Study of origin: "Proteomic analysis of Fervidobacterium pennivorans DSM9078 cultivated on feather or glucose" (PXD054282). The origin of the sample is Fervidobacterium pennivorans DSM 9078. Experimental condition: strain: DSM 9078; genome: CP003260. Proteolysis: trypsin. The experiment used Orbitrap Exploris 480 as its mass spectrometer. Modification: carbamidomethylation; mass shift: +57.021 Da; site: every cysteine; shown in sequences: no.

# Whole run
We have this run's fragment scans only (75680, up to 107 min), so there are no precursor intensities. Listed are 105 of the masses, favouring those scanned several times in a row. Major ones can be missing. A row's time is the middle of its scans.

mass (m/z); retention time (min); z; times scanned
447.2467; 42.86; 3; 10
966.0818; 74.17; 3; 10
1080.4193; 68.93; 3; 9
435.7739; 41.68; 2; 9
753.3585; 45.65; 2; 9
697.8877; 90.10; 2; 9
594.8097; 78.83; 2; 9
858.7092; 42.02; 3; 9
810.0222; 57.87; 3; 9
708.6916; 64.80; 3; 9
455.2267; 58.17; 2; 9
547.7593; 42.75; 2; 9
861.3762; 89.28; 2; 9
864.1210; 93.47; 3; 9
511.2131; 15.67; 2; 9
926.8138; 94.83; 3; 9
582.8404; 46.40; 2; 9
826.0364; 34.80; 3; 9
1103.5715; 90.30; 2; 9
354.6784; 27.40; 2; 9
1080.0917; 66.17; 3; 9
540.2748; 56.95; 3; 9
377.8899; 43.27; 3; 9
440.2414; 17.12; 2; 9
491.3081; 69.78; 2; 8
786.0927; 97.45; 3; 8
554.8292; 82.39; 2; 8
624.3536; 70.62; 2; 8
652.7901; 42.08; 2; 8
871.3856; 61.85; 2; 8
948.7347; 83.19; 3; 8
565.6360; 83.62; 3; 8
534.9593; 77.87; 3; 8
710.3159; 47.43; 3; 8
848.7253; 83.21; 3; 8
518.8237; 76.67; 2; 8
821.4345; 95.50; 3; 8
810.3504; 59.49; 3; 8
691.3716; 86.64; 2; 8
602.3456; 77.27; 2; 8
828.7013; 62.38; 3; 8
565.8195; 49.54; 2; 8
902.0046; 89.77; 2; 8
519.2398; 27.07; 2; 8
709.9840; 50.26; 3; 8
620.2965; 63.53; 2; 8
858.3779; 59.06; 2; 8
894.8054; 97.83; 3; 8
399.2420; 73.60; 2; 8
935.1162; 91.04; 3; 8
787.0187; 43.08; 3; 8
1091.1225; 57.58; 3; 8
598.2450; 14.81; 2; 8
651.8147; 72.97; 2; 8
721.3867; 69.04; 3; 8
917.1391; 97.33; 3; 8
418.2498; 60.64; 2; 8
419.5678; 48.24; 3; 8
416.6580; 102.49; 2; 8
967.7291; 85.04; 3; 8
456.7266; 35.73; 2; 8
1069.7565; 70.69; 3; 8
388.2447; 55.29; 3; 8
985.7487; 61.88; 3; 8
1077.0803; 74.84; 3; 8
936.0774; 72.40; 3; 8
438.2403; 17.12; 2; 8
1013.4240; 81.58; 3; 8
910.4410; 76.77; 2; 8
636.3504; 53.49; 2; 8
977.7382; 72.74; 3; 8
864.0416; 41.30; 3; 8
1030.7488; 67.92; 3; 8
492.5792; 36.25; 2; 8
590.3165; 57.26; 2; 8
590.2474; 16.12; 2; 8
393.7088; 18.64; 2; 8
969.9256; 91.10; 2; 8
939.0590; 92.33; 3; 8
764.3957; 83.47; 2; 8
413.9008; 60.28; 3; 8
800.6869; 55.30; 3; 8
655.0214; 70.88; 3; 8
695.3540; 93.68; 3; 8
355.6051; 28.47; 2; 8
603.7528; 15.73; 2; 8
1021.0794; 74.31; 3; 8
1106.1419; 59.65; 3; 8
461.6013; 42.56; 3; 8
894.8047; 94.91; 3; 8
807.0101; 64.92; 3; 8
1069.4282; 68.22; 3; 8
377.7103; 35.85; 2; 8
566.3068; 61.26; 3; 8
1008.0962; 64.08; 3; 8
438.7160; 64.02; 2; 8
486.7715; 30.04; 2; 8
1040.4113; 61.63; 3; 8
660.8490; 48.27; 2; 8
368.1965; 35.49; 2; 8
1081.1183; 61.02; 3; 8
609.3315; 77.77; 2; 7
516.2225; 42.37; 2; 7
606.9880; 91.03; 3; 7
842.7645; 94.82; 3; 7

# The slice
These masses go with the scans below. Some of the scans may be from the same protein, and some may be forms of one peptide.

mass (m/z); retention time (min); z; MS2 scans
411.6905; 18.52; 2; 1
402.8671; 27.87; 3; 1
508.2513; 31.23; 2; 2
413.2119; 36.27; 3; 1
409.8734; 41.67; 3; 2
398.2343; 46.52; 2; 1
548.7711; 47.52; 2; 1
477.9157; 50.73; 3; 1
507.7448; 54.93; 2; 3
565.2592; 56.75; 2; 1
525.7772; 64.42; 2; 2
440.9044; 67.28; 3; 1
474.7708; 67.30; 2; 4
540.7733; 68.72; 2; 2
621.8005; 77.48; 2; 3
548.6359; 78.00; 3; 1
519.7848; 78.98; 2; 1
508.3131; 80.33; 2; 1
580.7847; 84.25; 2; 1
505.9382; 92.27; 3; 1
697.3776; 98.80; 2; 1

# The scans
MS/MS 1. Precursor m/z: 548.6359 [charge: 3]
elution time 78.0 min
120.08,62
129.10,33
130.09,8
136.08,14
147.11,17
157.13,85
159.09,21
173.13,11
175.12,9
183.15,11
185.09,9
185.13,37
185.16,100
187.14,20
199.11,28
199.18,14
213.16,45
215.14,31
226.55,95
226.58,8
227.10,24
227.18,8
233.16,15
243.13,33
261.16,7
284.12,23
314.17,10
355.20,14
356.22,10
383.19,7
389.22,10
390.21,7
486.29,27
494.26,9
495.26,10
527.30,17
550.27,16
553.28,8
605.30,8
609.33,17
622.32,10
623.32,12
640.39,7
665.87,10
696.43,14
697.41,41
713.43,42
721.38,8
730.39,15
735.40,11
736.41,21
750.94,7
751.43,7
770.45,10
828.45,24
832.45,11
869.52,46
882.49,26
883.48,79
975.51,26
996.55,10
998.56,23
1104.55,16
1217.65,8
Putative IDs:
1) ALELLEFMGISHRK (very high)
Marked peaks: y1+ = 147.11, y4+ = 527.30, y5+ = 640.39, y6+ = 697.41, y7+ = 828.45, y8+ = 975.51, y9+ = 1104.55, y10+ = 1217.65, y10++ = 609.33, y11++ = 665.87, y12++ = 730.39, b2+ = 185.13, b3+ = 314.17, y1-H2O+ = 129.10, y1-NH3+ = 130.09, y12-H2O++ = 721.38, a2+ = 157.13, internal LEL = 356.22, imm(F) = 120.08

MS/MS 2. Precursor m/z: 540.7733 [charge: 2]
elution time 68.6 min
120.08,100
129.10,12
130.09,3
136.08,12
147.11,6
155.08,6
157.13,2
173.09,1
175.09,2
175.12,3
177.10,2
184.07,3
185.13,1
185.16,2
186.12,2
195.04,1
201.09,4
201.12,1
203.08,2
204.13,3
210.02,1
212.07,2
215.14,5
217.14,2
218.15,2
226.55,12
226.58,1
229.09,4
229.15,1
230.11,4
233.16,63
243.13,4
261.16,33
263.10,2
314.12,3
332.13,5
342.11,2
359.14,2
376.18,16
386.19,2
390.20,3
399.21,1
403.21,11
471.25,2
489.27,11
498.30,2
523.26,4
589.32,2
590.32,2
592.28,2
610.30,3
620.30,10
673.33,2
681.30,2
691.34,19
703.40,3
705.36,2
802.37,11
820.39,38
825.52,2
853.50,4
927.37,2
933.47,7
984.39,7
Putative IDs:
1) FLEAMLDGGK (very high)
Marked peaks: y1+ = 147.11, y2+ = 204.13, y4+ = 376.18, y5+ = 489.27, y6+ = 620.30, y7+ = 691.34, y9+ = 933.47, b2+ = 261.16, b3+ = 390.20, b5+ = 592.28, b6+ = 705.36, b7+ = 820.39, y1-H2O+ = 129.10, y1-NH3+ = 130.09, y2-H2O+ = 186.12, y5-H2O+ = 471.25, y7-H2O+ = 673.33, b7-H2O+ = 802.37, a2+ = 233.16, internal EA-CO = 173.09, internal AM-CO = 175.09, internal EA = 201.09, internal AM = 203.08, internal LE-CO = 215.14, internal LE = 243.13, internal EAM-H2O = 314.12, internal EAM = 332.13, imm(F) = 120.08

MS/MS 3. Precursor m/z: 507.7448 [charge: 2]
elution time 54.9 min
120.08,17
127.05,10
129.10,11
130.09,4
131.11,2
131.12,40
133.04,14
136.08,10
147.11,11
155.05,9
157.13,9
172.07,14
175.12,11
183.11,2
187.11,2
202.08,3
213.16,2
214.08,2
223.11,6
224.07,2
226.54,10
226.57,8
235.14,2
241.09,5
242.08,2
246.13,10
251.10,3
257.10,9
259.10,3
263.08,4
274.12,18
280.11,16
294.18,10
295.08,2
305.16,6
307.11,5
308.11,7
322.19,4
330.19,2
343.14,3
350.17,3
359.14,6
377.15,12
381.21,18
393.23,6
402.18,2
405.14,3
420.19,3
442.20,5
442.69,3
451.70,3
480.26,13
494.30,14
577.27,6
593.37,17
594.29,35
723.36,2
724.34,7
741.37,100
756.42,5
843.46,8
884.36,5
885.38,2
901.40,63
Putative IDs:
1) ICFNSAFR (very high)
Marked peaks: y1+ = 175.12, y2+ = 322.19, y3+ = 393.23, y4+ = 480.26, y6+ = 741.37, y7+ = 901.40, b2+ = 274.12, y2-NH3+ = 305.16, y5-NH3+ = 577.27, y6-H2O+ = 723.36, y6-NH3+ = 724.34, y7-NH3+ = 884.36, y7-H2O++ = 442.20, y7-NH3++ = 442.69, a2+ = 246.13, internal NS = 202.08, internal CF-CO = 280.11, internal CF = 308.11, internal FNSA = 420.19, imm(F) = 120.08, imm(C(cam)) = 133.04
Probable co-eluting peptide: GNSYVISFK, charge 2, m/z 507.77; its peaks: y1+ = 147.11, b2+ = 172.07, b3+ = 259.10, y2+ = 294.18, y3+ = 381.21, y4+ = 494.30, y5+ = 593.37, y6+ = 756.42, y7+ = 843.46

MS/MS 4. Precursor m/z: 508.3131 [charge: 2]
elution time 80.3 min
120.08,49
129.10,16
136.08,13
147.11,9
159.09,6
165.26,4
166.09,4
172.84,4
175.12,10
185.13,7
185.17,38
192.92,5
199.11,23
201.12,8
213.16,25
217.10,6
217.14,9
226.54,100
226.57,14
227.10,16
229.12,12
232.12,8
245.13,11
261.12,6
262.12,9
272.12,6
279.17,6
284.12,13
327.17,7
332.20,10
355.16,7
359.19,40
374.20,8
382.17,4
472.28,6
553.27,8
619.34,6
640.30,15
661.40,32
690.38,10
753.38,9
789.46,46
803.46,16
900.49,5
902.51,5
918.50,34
Putative IDs:
1) IVLAFLPDK (very high)
Marked peaks: y1+ = 147.11, y3+ = 359.19, y4+ = 472.28, y5+ = 619.34, y6+ = 690.38, y7+ = 803.46, b2+ = 213.16, y1-H2O+ = 129.10, a2+ = 185.17, internal LAF = 332.20, imm(F) = 120.08

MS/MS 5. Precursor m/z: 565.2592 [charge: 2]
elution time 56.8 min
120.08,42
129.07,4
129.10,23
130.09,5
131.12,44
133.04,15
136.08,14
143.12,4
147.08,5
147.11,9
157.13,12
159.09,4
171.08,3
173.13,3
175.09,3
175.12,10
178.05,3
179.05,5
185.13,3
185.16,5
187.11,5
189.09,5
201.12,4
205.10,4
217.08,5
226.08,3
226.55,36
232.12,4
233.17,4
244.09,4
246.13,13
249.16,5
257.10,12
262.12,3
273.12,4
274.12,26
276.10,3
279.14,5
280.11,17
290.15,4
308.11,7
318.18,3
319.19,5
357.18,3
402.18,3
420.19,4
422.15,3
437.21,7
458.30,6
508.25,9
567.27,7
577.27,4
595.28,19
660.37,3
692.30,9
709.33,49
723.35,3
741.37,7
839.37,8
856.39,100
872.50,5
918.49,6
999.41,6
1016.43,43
Against scan 3, the neutral mass is about 115.03 Da heavier. Recurring here: scan 3's b2+. Moved by the same mass: scan 3's y1+ to 290.15 (y2+ here), y2+ to 437.21 (y3+ here), y3+ to 508.25 (y4+ here), y4+ to 595.28 (y5+ here), y6+ to 856.39 (y7+ here).
Putative IDs:
1) ICFNSAFRD (very high)
Marked peaks: y2+ = 290.15, y3+ = 437.21, y4+ = 508.25, y5+ = 595.28, y6+ = 709.33, y7+ = 856.39, y8+ = 1016.43, b2+ = 274.12, y2-NH3+ = 273.12, y3-NH3+ = 420.19, y5-H2O+ = 577.27, y6-NH3+ = 692.30, y7-NH3+ = 839.37, y8-NH3+ = 999.41, a2+ = 246.13, internal FN = 262.12, internal CF-CO = 280.11, internal CF = 308.11, internal CFN = 422.15, imm(F) = 120.08, imm(C(cam)) = 133.04

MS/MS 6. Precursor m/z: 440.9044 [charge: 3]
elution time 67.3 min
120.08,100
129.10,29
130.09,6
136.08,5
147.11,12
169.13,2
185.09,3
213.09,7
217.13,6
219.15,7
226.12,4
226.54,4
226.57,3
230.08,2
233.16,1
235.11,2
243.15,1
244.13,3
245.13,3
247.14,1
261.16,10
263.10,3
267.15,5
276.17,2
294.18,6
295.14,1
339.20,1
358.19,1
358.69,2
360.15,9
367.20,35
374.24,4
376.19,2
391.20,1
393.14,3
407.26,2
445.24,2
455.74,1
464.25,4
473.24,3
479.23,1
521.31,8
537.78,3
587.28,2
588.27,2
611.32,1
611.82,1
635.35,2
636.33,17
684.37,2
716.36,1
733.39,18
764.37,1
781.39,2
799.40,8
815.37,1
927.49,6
Putative IDs:
1) VFFKDNYLFK (very high)
Marked peaks: y1+ = 147.11, y2+ = 294.18, y3+ = 407.26, y5+ = 684.37, y6+ = 799.40, y7+ = 927.49, y7++ = 464.25, y8++ = 537.78, y9++ = 611.32, b2+ = 247.14, y1-H2O+ = 129.10, y1-NH3+ = 130.09, y2-H2O+ = 276.17, y6-H2O+ = 781.39, y6-H2O++ = 391.20, y7-NH3++ = 455.74, a2+ = 219.15, internal DN = 230.08, internal KD = 244.13, internal FF-CO = 267.15, internal FF = 295.14, internal DNY = 393.14, imm(F) = 120.08, imm(Y) = 136.08, y9++ M+1 = 611.82

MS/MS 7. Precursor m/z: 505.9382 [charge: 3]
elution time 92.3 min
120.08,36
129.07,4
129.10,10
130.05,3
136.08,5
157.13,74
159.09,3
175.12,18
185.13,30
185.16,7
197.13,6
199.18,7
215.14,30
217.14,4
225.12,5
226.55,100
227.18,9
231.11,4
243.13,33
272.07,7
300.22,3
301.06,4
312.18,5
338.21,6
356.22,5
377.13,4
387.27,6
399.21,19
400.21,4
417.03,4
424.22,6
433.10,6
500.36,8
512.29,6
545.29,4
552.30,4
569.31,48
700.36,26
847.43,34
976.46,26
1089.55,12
Relative to scan 1, the neutral mass is about 128.09 Da lighter. The peaks in common include that scan's b2+. Shifted by that mass: that scan's y4+ to 399.21 (y3+ here), y5+ to 512.29 (y4+ here), y6+ to 569.31 (y5+ here), y7+ to 700.36 (y6+ here), y8+ to 847.43 (y7+ here).
Putative IDs:
1) ALELLEFMGISHR (very high)
Marked peaks: y1+ = 175.12, y2+ = 312.18, y3+ = 399.21, y4+ = 512.29, y5+ = 569.31, y6+ = 700.36, y7+ = 847.43, y7++ = 424.22, y8+ = 976.46, y9+ = 1089.55, b2+ = 185.13, a2+ = 157.13, internal LL-CO = 199.18, internal LE-CO = 215.14, internal LE-H2O = 225.12, internal LL = 227.18, internal LE = 243.13, internal LEL-H2O = 338.21, internal LEL = 356.22, imm(F) = 120.08

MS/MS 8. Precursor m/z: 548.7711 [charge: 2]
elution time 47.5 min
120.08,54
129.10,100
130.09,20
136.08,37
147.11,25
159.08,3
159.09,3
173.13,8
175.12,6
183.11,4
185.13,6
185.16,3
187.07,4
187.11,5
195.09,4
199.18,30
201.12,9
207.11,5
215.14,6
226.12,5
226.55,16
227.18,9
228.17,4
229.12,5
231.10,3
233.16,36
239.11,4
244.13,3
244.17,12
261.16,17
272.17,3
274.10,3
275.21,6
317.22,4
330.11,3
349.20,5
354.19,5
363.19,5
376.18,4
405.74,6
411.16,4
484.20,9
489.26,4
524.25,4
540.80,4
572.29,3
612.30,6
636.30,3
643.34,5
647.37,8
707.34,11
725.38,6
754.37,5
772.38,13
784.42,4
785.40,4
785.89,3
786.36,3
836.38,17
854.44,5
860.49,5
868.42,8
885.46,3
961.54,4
Compared with scan 2, the neutral mass is about 16.00 Da heavier. Shared peaks include that scan's b2+, y1+, y4+ and y5+. Shifted by that mass: scan 2's b7+ to 836.38, y6+ to 636.30, y7+ to 707.34.
Putative IDs:
1) FLEAM(+15.99)LDGGK (very high)
Marked peaks: y1+ = 147.11, y4+ = 376.18, y5+ = 489.26, y6+ = 636.30, y7+ = 707.34, b2+ = 261.16, b7+ = 836.38, y1-H2O+ = 129.10, y1-NH3+ = 130.09, y2-NH3+ = 187.11, y3-NH3+ = 244.13, y7-CH4SO+ = 643.34, y8-CH4SO+ = 772.38, a2+ = 233.16, imm(F) = 120.08

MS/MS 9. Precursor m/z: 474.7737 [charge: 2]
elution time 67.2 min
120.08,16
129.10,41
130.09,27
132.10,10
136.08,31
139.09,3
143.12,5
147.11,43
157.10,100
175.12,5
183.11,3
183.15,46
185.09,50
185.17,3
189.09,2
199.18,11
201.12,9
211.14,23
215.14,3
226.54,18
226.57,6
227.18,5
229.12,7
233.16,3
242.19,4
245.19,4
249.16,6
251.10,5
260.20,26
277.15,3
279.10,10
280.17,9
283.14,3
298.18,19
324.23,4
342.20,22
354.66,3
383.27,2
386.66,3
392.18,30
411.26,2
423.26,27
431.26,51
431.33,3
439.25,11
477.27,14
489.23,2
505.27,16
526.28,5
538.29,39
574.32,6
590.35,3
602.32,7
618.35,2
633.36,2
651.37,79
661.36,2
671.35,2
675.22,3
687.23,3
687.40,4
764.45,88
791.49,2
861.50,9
Putative IDs:
1) SPLIDYLK (very high)
Marked peaks: y1+ = 147.11, y2+ = 260.20, y3+ = 423.26, y4+ = 538.29, y5+ = 651.37, y6+ = 764.45, y7+ = 861.50, y7++ = 431.26, b2+ = 185.09, b3+ = 298.18, b4+ = 411.26, b5+ = 526.28, y1-H2O+ = 129.10, y1-NH3+ = 130.09, y2-H2O+ = 242.19, y5-H2O+ = 633.36, b3-H2O+ = 280.17, a2+ = 157.10, a4+ = 383.27, internal PL-CO = 183.15, internal LI-CO = 199.18, internal ID-CO = 201.12, internal PL = 211.14, internal LI = 227.18, internal ID = 229.12, internal YL-CO = 249.16, internal DY-CO = 251.10, internal YL = 277.15, internal DY = 279.10, internal PLI = 324.23, internal LID = 342.20, internal IDY = 392.18, internal PLID = 439.25, internal LIDY = 505.27, internal PLIDY = 602.32, imm(Y) = 136.08

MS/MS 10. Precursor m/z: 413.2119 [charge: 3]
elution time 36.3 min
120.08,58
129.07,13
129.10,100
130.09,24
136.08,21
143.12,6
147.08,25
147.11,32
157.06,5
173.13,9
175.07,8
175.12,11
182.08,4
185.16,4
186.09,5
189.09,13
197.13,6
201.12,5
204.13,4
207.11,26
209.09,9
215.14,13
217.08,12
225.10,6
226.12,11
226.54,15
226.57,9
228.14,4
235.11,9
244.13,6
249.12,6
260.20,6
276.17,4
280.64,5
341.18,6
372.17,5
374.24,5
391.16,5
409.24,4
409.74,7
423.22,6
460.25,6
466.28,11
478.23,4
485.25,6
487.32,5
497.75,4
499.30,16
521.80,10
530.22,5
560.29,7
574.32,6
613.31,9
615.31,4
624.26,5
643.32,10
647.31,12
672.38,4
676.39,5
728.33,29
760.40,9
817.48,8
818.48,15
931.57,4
Putative IDs:
1) DKSFISHFEK (very high)
Marked peaks: y1+ = 147.11, y3+ = 423.22, y4+ = 560.29, y4++ = 280.64, y5+ = 647.31, y6+ = 760.40, y8++ = 497.75, b2+ = 244.13, b4+ = 478.23, y1-H2O+ = 129.10, y1-NH3+ = 130.09, b2-H2O+ = 226.12, internal SHF = 372.17, internal FISH = 485.25, imm(F) = 120.08

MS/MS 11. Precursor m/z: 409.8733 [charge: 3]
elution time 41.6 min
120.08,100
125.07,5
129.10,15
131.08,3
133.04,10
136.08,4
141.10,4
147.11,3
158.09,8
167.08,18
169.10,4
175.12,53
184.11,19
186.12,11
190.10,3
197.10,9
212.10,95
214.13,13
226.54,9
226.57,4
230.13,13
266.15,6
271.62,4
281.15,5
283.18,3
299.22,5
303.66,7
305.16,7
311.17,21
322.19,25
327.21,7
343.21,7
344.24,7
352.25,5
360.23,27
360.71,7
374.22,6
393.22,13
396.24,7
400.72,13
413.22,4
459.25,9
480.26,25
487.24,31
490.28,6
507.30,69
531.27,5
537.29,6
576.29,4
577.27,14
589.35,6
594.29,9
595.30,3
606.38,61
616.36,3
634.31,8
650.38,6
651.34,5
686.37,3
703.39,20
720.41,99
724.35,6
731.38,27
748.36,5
Compared with scan 3, this peptide measures about 213.12 Da heavier. Shared peaks include that scan's y1+, y2+, y3+ and y4+. Moved by the same mass: that scan's b2+ to 487.24 (b4+ here).
Putative IDs:
1) GRICFNSAFR (very high)
Marked peaks: y1+ = 175.12, y2+ = 322.19, y3+ = 393.22, y4+ = 480.26, b2+ = 214.13, b3+ = 327.21, b4+ = 487.24, b5+ = 634.31, b6+ = 748.36, y1-NH3+ = 158.09, y2-NH3+ = 305.16, y5-H2O+ = 576.29, y5-NH3+ = 577.27, y6-NH3+ = 724.35, b2-NH3+ = 197.10, a3+ = 299.22, a4+ = 459.25, imm(F) = 120.08, imm(C(cam)) = 133.04

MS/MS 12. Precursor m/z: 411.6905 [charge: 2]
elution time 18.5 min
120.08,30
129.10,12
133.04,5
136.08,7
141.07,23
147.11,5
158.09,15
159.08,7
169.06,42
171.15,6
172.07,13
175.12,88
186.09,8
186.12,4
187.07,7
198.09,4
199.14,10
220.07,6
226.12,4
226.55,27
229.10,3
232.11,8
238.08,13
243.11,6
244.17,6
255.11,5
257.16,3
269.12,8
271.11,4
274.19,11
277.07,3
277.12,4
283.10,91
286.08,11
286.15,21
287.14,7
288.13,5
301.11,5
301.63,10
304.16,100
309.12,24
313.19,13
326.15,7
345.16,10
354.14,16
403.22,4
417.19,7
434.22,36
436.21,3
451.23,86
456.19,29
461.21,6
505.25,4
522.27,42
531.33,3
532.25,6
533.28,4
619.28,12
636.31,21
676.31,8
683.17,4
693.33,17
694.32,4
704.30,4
Putative IDs:
1) EGNAFER (very high)
Marked peaks: y1+ = 175.12, y2+ = 304.16, y3+ = 451.23, y4+ = 522.27, y5+ = 636.31, y6+ = 693.33, b2+ = 187.07, b3+ = 301.11, y1-NH3+ = 158.09, y2-H2O+ = 286.15, y2-NH3+ = 287.14, y5-NH3+ = 619.28, y6-NH3+ = 676.31, b2-H2O+ = 169.06, b3-H2O+ = 283.10, b4-H2O+ = 354.14, a2+ = 159.08, internal GN = 172.07, internal NA = 186.09, internal FE = 277.12, imm(F) = 120.08

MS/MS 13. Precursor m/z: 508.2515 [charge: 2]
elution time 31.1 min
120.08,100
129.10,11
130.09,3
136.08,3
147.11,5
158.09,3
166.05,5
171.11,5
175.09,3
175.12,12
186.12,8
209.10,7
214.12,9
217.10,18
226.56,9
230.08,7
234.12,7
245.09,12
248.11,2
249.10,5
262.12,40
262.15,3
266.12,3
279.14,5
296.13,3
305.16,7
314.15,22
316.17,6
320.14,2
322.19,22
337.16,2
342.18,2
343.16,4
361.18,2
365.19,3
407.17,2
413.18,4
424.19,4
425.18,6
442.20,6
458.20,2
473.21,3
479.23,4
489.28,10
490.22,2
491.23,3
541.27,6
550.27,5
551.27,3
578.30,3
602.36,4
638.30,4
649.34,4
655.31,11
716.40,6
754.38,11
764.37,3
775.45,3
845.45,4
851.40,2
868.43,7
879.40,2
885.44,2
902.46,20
Putative IDs:
1) FNVNVQHAS (very high)
Marked peaks: y3+ = 314.15, y4+ = 442.20, y5+ = 541.27, y6+ = 655.31, y7+ = 754.38, y8+ = 868.43, b2+ = 262.12, y3-H2O+ = 296.13, y4-H2O+ = 424.19, y4-NH3+ = 425.18, y6-NH3+ = 638.30, y8-NH3+ = 851.40, b2-NH3+ = 245.09, b4-NH3+ = 458.20, a2+ = 234.12, internal NV-CO = 186.12, internal HA = 209.10, internal NV = 214.12, internal QH = 266.12, internal QHA = 337.16, internal NVQ = 342.18, internal VQH = 365.19, internal NVQH = 479.23, imm(F) = 120.08

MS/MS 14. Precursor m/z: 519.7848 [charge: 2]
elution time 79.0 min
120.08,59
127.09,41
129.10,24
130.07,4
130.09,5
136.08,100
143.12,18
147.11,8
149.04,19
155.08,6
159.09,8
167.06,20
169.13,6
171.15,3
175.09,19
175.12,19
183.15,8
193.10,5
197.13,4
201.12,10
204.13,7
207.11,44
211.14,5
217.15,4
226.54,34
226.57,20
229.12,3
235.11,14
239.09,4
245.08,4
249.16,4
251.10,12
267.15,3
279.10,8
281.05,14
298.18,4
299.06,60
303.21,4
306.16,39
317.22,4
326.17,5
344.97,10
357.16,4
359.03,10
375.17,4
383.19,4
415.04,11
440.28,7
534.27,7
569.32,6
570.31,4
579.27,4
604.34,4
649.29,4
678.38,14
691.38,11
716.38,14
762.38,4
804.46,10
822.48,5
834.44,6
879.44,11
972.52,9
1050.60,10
Putative IDs:
1) SFISTWIGK (high)
Marked peaks: y1+ = 147.11, y2+ = 204.13, y3+ = 317.22, y5+ = 604.34, y6+ = 691.38, y7+ = 804.46, b2+ = 235.11, y1-H2O+ = 129.10, y1-NH3+ = 130.09, a2+ = 207.11, internal STW-H2O = 357.16, internal STW = 375.17, imm(F) = 120.08, imm(W) = 159.09

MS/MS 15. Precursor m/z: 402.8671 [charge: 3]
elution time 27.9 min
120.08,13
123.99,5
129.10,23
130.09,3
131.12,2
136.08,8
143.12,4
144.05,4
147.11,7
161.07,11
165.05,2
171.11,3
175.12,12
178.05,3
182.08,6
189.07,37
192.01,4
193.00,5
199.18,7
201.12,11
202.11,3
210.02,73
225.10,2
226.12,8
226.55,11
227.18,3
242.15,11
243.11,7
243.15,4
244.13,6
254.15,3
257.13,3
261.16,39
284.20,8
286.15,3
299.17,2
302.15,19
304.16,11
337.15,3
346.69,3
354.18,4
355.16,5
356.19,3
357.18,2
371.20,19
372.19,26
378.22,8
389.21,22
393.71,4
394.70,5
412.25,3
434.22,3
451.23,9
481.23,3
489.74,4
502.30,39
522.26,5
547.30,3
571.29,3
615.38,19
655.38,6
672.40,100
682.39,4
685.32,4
Relative to scan 12, this peptide measures about 384.21 Da heavier. Recurring here: that scan's y1+, y2+, y3+ and y4+. Shifted by that mass: that scan's b2+ to 571.29 (b5+ here), b3+ to 685.32 (b6+ here).
Putative IDs:
1) DIREGNAFER (high)
Marked peaks: y1+ = 175.12, y2+ = 304.16, y3+ = 451.23, y3++ = 226.12, y4+ = 522.26, y8++ = 489.74, b5+ = 571.29, b6+ = 685.32, y2-H2O+ = 286.15, y8-NH3++ = 481.23, a2+ = 201.12, imm(F) = 120.08
Probable co-eluting peptide: MGLIQNK, charge 2, m/z 402.23; its peaks: y1+ = 147.11, b2+ = 189.07, y2+ = 261.16, b3+ = 302.15, y3+ = 389.21, y4+ = 502.30, y5+ = 615.38, y6+ = 672.40

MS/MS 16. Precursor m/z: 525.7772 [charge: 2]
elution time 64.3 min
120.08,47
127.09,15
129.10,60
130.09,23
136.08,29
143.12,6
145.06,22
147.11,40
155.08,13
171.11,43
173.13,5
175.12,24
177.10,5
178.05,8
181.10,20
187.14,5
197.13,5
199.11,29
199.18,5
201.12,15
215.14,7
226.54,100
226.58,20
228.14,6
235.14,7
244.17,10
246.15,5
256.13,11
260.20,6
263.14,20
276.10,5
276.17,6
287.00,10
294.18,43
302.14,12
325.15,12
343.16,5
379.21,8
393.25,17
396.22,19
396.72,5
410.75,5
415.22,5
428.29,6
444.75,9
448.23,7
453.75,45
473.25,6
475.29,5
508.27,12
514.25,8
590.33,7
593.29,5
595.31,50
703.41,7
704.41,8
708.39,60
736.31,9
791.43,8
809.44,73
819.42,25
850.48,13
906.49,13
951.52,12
Putative IDs:
1) SGPTLSDVFK (very high)
Marked peaks: y1+ = 147.11, y2+ = 294.18, y3+ = 393.25, y4+ = 508.27, y5+ = 595.31, y6+ = 708.39, y7+ = 809.44, y8+ = 906.49, y8++ = 453.75, b2+ = 145.06, b4+ = 343.16, y1-H2O+ = 129.10, y1-NH3+ = 130.09, y2-H2O+ = 276.17, y7-H2O+ = 791.43, y7-H2O++ = 396.22, y8-H2O++ = 444.75, y9-H2O++ = 473.25, b4-H2O+ = 325.15, internal GP-CO = 127.09, internal GP = 155.08, internal PT-CO = 171.11, internal LS-CO = 173.13, internal PT-H2O = 181.10, internal TL-CO = 187.14, internal TL-H2O = 197.13, internal PT = 199.11, internal LS = 201.12, internal TL = 215.14, internal GPT = 256.13, internal SDV = 302.14, internal LSDV = 415.22, internal PTLSD = 514.25, imm(F) = 120.08

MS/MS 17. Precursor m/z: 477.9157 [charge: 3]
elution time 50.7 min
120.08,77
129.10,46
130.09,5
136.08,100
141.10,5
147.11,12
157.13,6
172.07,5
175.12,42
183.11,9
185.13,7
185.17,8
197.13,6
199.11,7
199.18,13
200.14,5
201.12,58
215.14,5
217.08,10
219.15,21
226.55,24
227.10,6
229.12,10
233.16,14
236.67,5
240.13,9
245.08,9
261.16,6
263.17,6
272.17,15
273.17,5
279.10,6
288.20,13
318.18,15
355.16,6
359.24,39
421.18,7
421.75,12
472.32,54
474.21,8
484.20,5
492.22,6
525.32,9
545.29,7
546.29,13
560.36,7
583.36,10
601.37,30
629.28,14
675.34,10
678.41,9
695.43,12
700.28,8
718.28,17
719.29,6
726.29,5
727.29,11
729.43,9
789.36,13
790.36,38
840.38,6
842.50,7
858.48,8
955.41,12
Putative IDs:
1) EKDETDLELAIR (very high)
Marked peaks: y1+ = 175.12, y2+ = 288.20, y3+ = 359.24, y4+ = 472.32, y4++ = 236.67, y5+ = 601.37, y5-H2O+ = 583.36, b2-H2O+ = 240.13, b3-H2O+ = 355.16, b4-H2O+ = 484.20, b6-H2O+ = 700.28

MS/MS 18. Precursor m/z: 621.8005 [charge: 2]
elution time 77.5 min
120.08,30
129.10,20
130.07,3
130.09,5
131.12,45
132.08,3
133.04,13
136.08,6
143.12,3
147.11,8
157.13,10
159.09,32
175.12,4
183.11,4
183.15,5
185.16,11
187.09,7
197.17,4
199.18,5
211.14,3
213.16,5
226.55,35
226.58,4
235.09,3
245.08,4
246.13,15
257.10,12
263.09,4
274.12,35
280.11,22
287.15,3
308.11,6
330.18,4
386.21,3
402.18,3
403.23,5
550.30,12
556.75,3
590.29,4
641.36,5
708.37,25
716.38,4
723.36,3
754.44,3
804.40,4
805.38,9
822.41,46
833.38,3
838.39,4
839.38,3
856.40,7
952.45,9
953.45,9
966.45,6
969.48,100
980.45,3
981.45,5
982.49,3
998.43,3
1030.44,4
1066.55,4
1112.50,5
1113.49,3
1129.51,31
Relative to scan 5, the neutral mass is about 113.08 Da heavier. The peaks in common include that scan's b2+. Moved by the same mass: that scan's y2+ to 403.23 (y3+ here), y3+ to 550.30 (y4+ here), y5+ to 708.37 (y6+ here), y6+ to 822.41 (y7+ here), y7+ to 969.48 (y8+ here).
Putative IDs:
1) ICFNSAFRDL (very high)
Marked peaks: y3+ = 403.23, y4+ = 550.30, y6+ = 708.37, y7+ = 822.41, y8+ = 969.48, y9+ = 1129.51, b2+ = 274.12, y3-NH3+ = 386.21, y7-H2O+ = 804.40, y7-NH3+ = 805.38, y8-NH3+ = 952.45, a2+ = 246.13, internal CF-CO = 280.11, internal CF = 308.11, imm(F) = 120.08, imm(C(cam)) = 133.04

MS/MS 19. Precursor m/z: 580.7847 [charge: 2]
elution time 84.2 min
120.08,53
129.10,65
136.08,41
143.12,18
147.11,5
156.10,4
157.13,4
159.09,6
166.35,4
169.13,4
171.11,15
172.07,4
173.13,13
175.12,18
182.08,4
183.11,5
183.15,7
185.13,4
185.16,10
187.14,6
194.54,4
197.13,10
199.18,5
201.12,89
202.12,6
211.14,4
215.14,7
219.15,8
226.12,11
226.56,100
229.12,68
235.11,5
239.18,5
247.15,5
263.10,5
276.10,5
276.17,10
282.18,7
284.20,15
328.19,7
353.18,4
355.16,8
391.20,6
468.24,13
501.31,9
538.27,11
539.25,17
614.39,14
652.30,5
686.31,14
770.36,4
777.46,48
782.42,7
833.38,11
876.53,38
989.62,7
Putative IDs:
1) DLVFFKDNY (very high)
Marked peaks: y1+ = 182.08, y4+ = 539.25, y5+ = 686.31, y6+ = 833.38, b2+ = 229.12, b3+ = 328.19, a2+ = 201.12, internal FKD = 391.20, internal FFKD = 538.27, imm(F) = 120.08, imm(Y) = 136.08

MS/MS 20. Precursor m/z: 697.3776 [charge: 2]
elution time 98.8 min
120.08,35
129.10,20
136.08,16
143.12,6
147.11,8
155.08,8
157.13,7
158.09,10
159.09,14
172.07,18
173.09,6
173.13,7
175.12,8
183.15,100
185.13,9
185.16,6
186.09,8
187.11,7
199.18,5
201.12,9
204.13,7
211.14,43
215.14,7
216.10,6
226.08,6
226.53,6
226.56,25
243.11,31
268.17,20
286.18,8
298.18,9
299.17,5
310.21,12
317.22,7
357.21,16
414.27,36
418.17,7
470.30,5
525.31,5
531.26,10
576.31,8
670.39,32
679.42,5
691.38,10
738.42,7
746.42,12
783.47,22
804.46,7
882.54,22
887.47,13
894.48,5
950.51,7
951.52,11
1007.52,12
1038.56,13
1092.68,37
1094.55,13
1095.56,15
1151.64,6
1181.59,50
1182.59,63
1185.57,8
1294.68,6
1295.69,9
Against scan 14, this peptide measures about 355.19 Da heavier. The peaks in common include scan 14's y1+, y2+, y3+, y6+ and y7+.
Putative IDs:
1) NGALSFISTWIGK (very high)
Marked peaks: y1+ = 147.11, y2+ = 204.13, y3+ = 317.22, y6+ = 691.38, y7+ = 804.46, y8+ = 951.52, y9+ = 1038.56, y10+ = 1151.64, b2+ = 172.07, b3+ = 243.11, y1-H2O+ = 129.10, y2-NH3+ = 187.11, b3-NH3+ = 226.08, imm(F) = 120.08, imm(W) = 159.09

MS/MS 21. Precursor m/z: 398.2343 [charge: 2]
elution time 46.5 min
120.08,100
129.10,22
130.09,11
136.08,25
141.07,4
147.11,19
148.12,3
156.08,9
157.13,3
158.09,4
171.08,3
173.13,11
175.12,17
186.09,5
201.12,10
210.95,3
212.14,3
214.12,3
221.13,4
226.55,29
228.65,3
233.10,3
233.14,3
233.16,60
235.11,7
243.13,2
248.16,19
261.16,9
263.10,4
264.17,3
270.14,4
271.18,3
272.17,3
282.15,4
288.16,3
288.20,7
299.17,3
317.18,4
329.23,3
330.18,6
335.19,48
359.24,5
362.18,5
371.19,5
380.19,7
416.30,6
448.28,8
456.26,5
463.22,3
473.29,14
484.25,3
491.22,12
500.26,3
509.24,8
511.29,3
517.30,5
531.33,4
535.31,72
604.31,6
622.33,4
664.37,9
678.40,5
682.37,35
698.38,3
Putative IDs:
1) LFSISTK (very high)
Marked peaks: y1+ = 147.11, y2+ = 248.16, y3+ = 335.19, y4+ = 448.28, y5+ = 535.31, y6+ = 682.37, b2+ = 261.16, y1-H2O+ = 129.10, y1-NH3+ = 130.09, y3-H2O+ = 317.18, y5-H2O+ = 517.30, y6-H2O+ = 664.37, b3-H2O+ = 330.18, a2+ = 233.16, internal SI-CO = 173.13, internal SI = 201.12, internal FS = 235.11, internal SIS-H2O = 270.14, internal SIS = 288.16, imm(F) = 120.08, y1+ M+1 = 148.12
Probable co-eluting peptide: ELHELVNAIR, charge 3, m/z 398.56; its peaks: y1+ = 175.12, b2+ = 243.13, y2+ = 288.20, y3+ = 359.24, b3+ = 380.19, y4+ = 473.29, b4+ = 509.24

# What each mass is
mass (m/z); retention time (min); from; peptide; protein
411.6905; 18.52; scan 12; EGNAFER; Transporter gate domain protein (H9UB39)
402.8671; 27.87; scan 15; DIREGNAFER; Transporter gate domain protein (H9UB39)
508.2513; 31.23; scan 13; FNVNVQHAS; Transporter component (H9UBQ3)
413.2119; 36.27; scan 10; DKSFISHFEK; Transporter gate domain protein (H9UB39)
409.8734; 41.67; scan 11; GRICFNSAFR; Transporter component (H9UBQ3)
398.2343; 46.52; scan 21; LFSISTK; Transporter gate domain protein (H9UB39)
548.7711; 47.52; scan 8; FLEAM(+15.99)LDGGK; Transporter gate domain protein (H9UB39)
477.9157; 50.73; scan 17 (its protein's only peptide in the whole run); EKDETDLELAIR; Thiamine diphosphokinase (H9UBC5) (rests on one peptide)
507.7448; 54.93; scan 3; ICFNSAFR; Transporter component (H9UBQ3)
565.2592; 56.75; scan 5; ICFNSAFRD; Transporter component (H9UBQ3)
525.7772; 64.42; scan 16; SGPTLSDVFK; Transporter component (H9UBQ3)
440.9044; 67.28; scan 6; VFFKDNYLFK; Transporter component (H9UBQ3)
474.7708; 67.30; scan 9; SPLIDYLK; Peptidase family M50 (H9UDE2)
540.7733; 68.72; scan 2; FLEAMLDGGK; Transporter gate domain protein (H9UB39)
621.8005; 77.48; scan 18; ICFNSAFRDL; Transporter component (H9UBQ3)
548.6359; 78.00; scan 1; ALELLEFMGISHRK; ABC-type antimicrobial peptide transport system, ATPase component (H9UA42)
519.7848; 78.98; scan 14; SFISTWIGK; Transporter component (H9UBQ3)
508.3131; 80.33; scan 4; IVLAFLPDK; Peptidase family M50 (H9UDE2)
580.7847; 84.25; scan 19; DLVFFKDNY; Transporter component (H9UBQ3)
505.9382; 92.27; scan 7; ALELLEFMGISHR; ABC-type antimicrobial peptide transport system, ATPase component (H9UA42)
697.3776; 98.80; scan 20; NGALSFISTWIGK; Transporter component (H9UBQ3)

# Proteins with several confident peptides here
- Scans 1 and 7: 2 peptides of ABC-type antimicrobial peptide transport system, ATPase component (Ferpe_0236, H9UA42). These scans cover residues 136-149 of its 238 residues.
- Scans 2, 8, 10, 12, 15 and 21: 5 peptides of Transporter gate domain protein (Ferpe_0602, H9UB39). These scans cover residues 115-124, 179-185 and 204-223 of its 378 residues.
- Scans 3, 5, 6, 11, 13, 14, 16, 18, 19 and 20: 10 peptides of Transporter component (Ferpe_0830, H9UBQ3). These scans cover residues 19-40, 122-143 and 150-159 of its 330 residues.
- Scans 4 and 9: 2 peptides of Peptidase family M50 (Ferpe_1466, H9UDE2). These scans cover residues 77-84 and 150-158 of its 206 residues.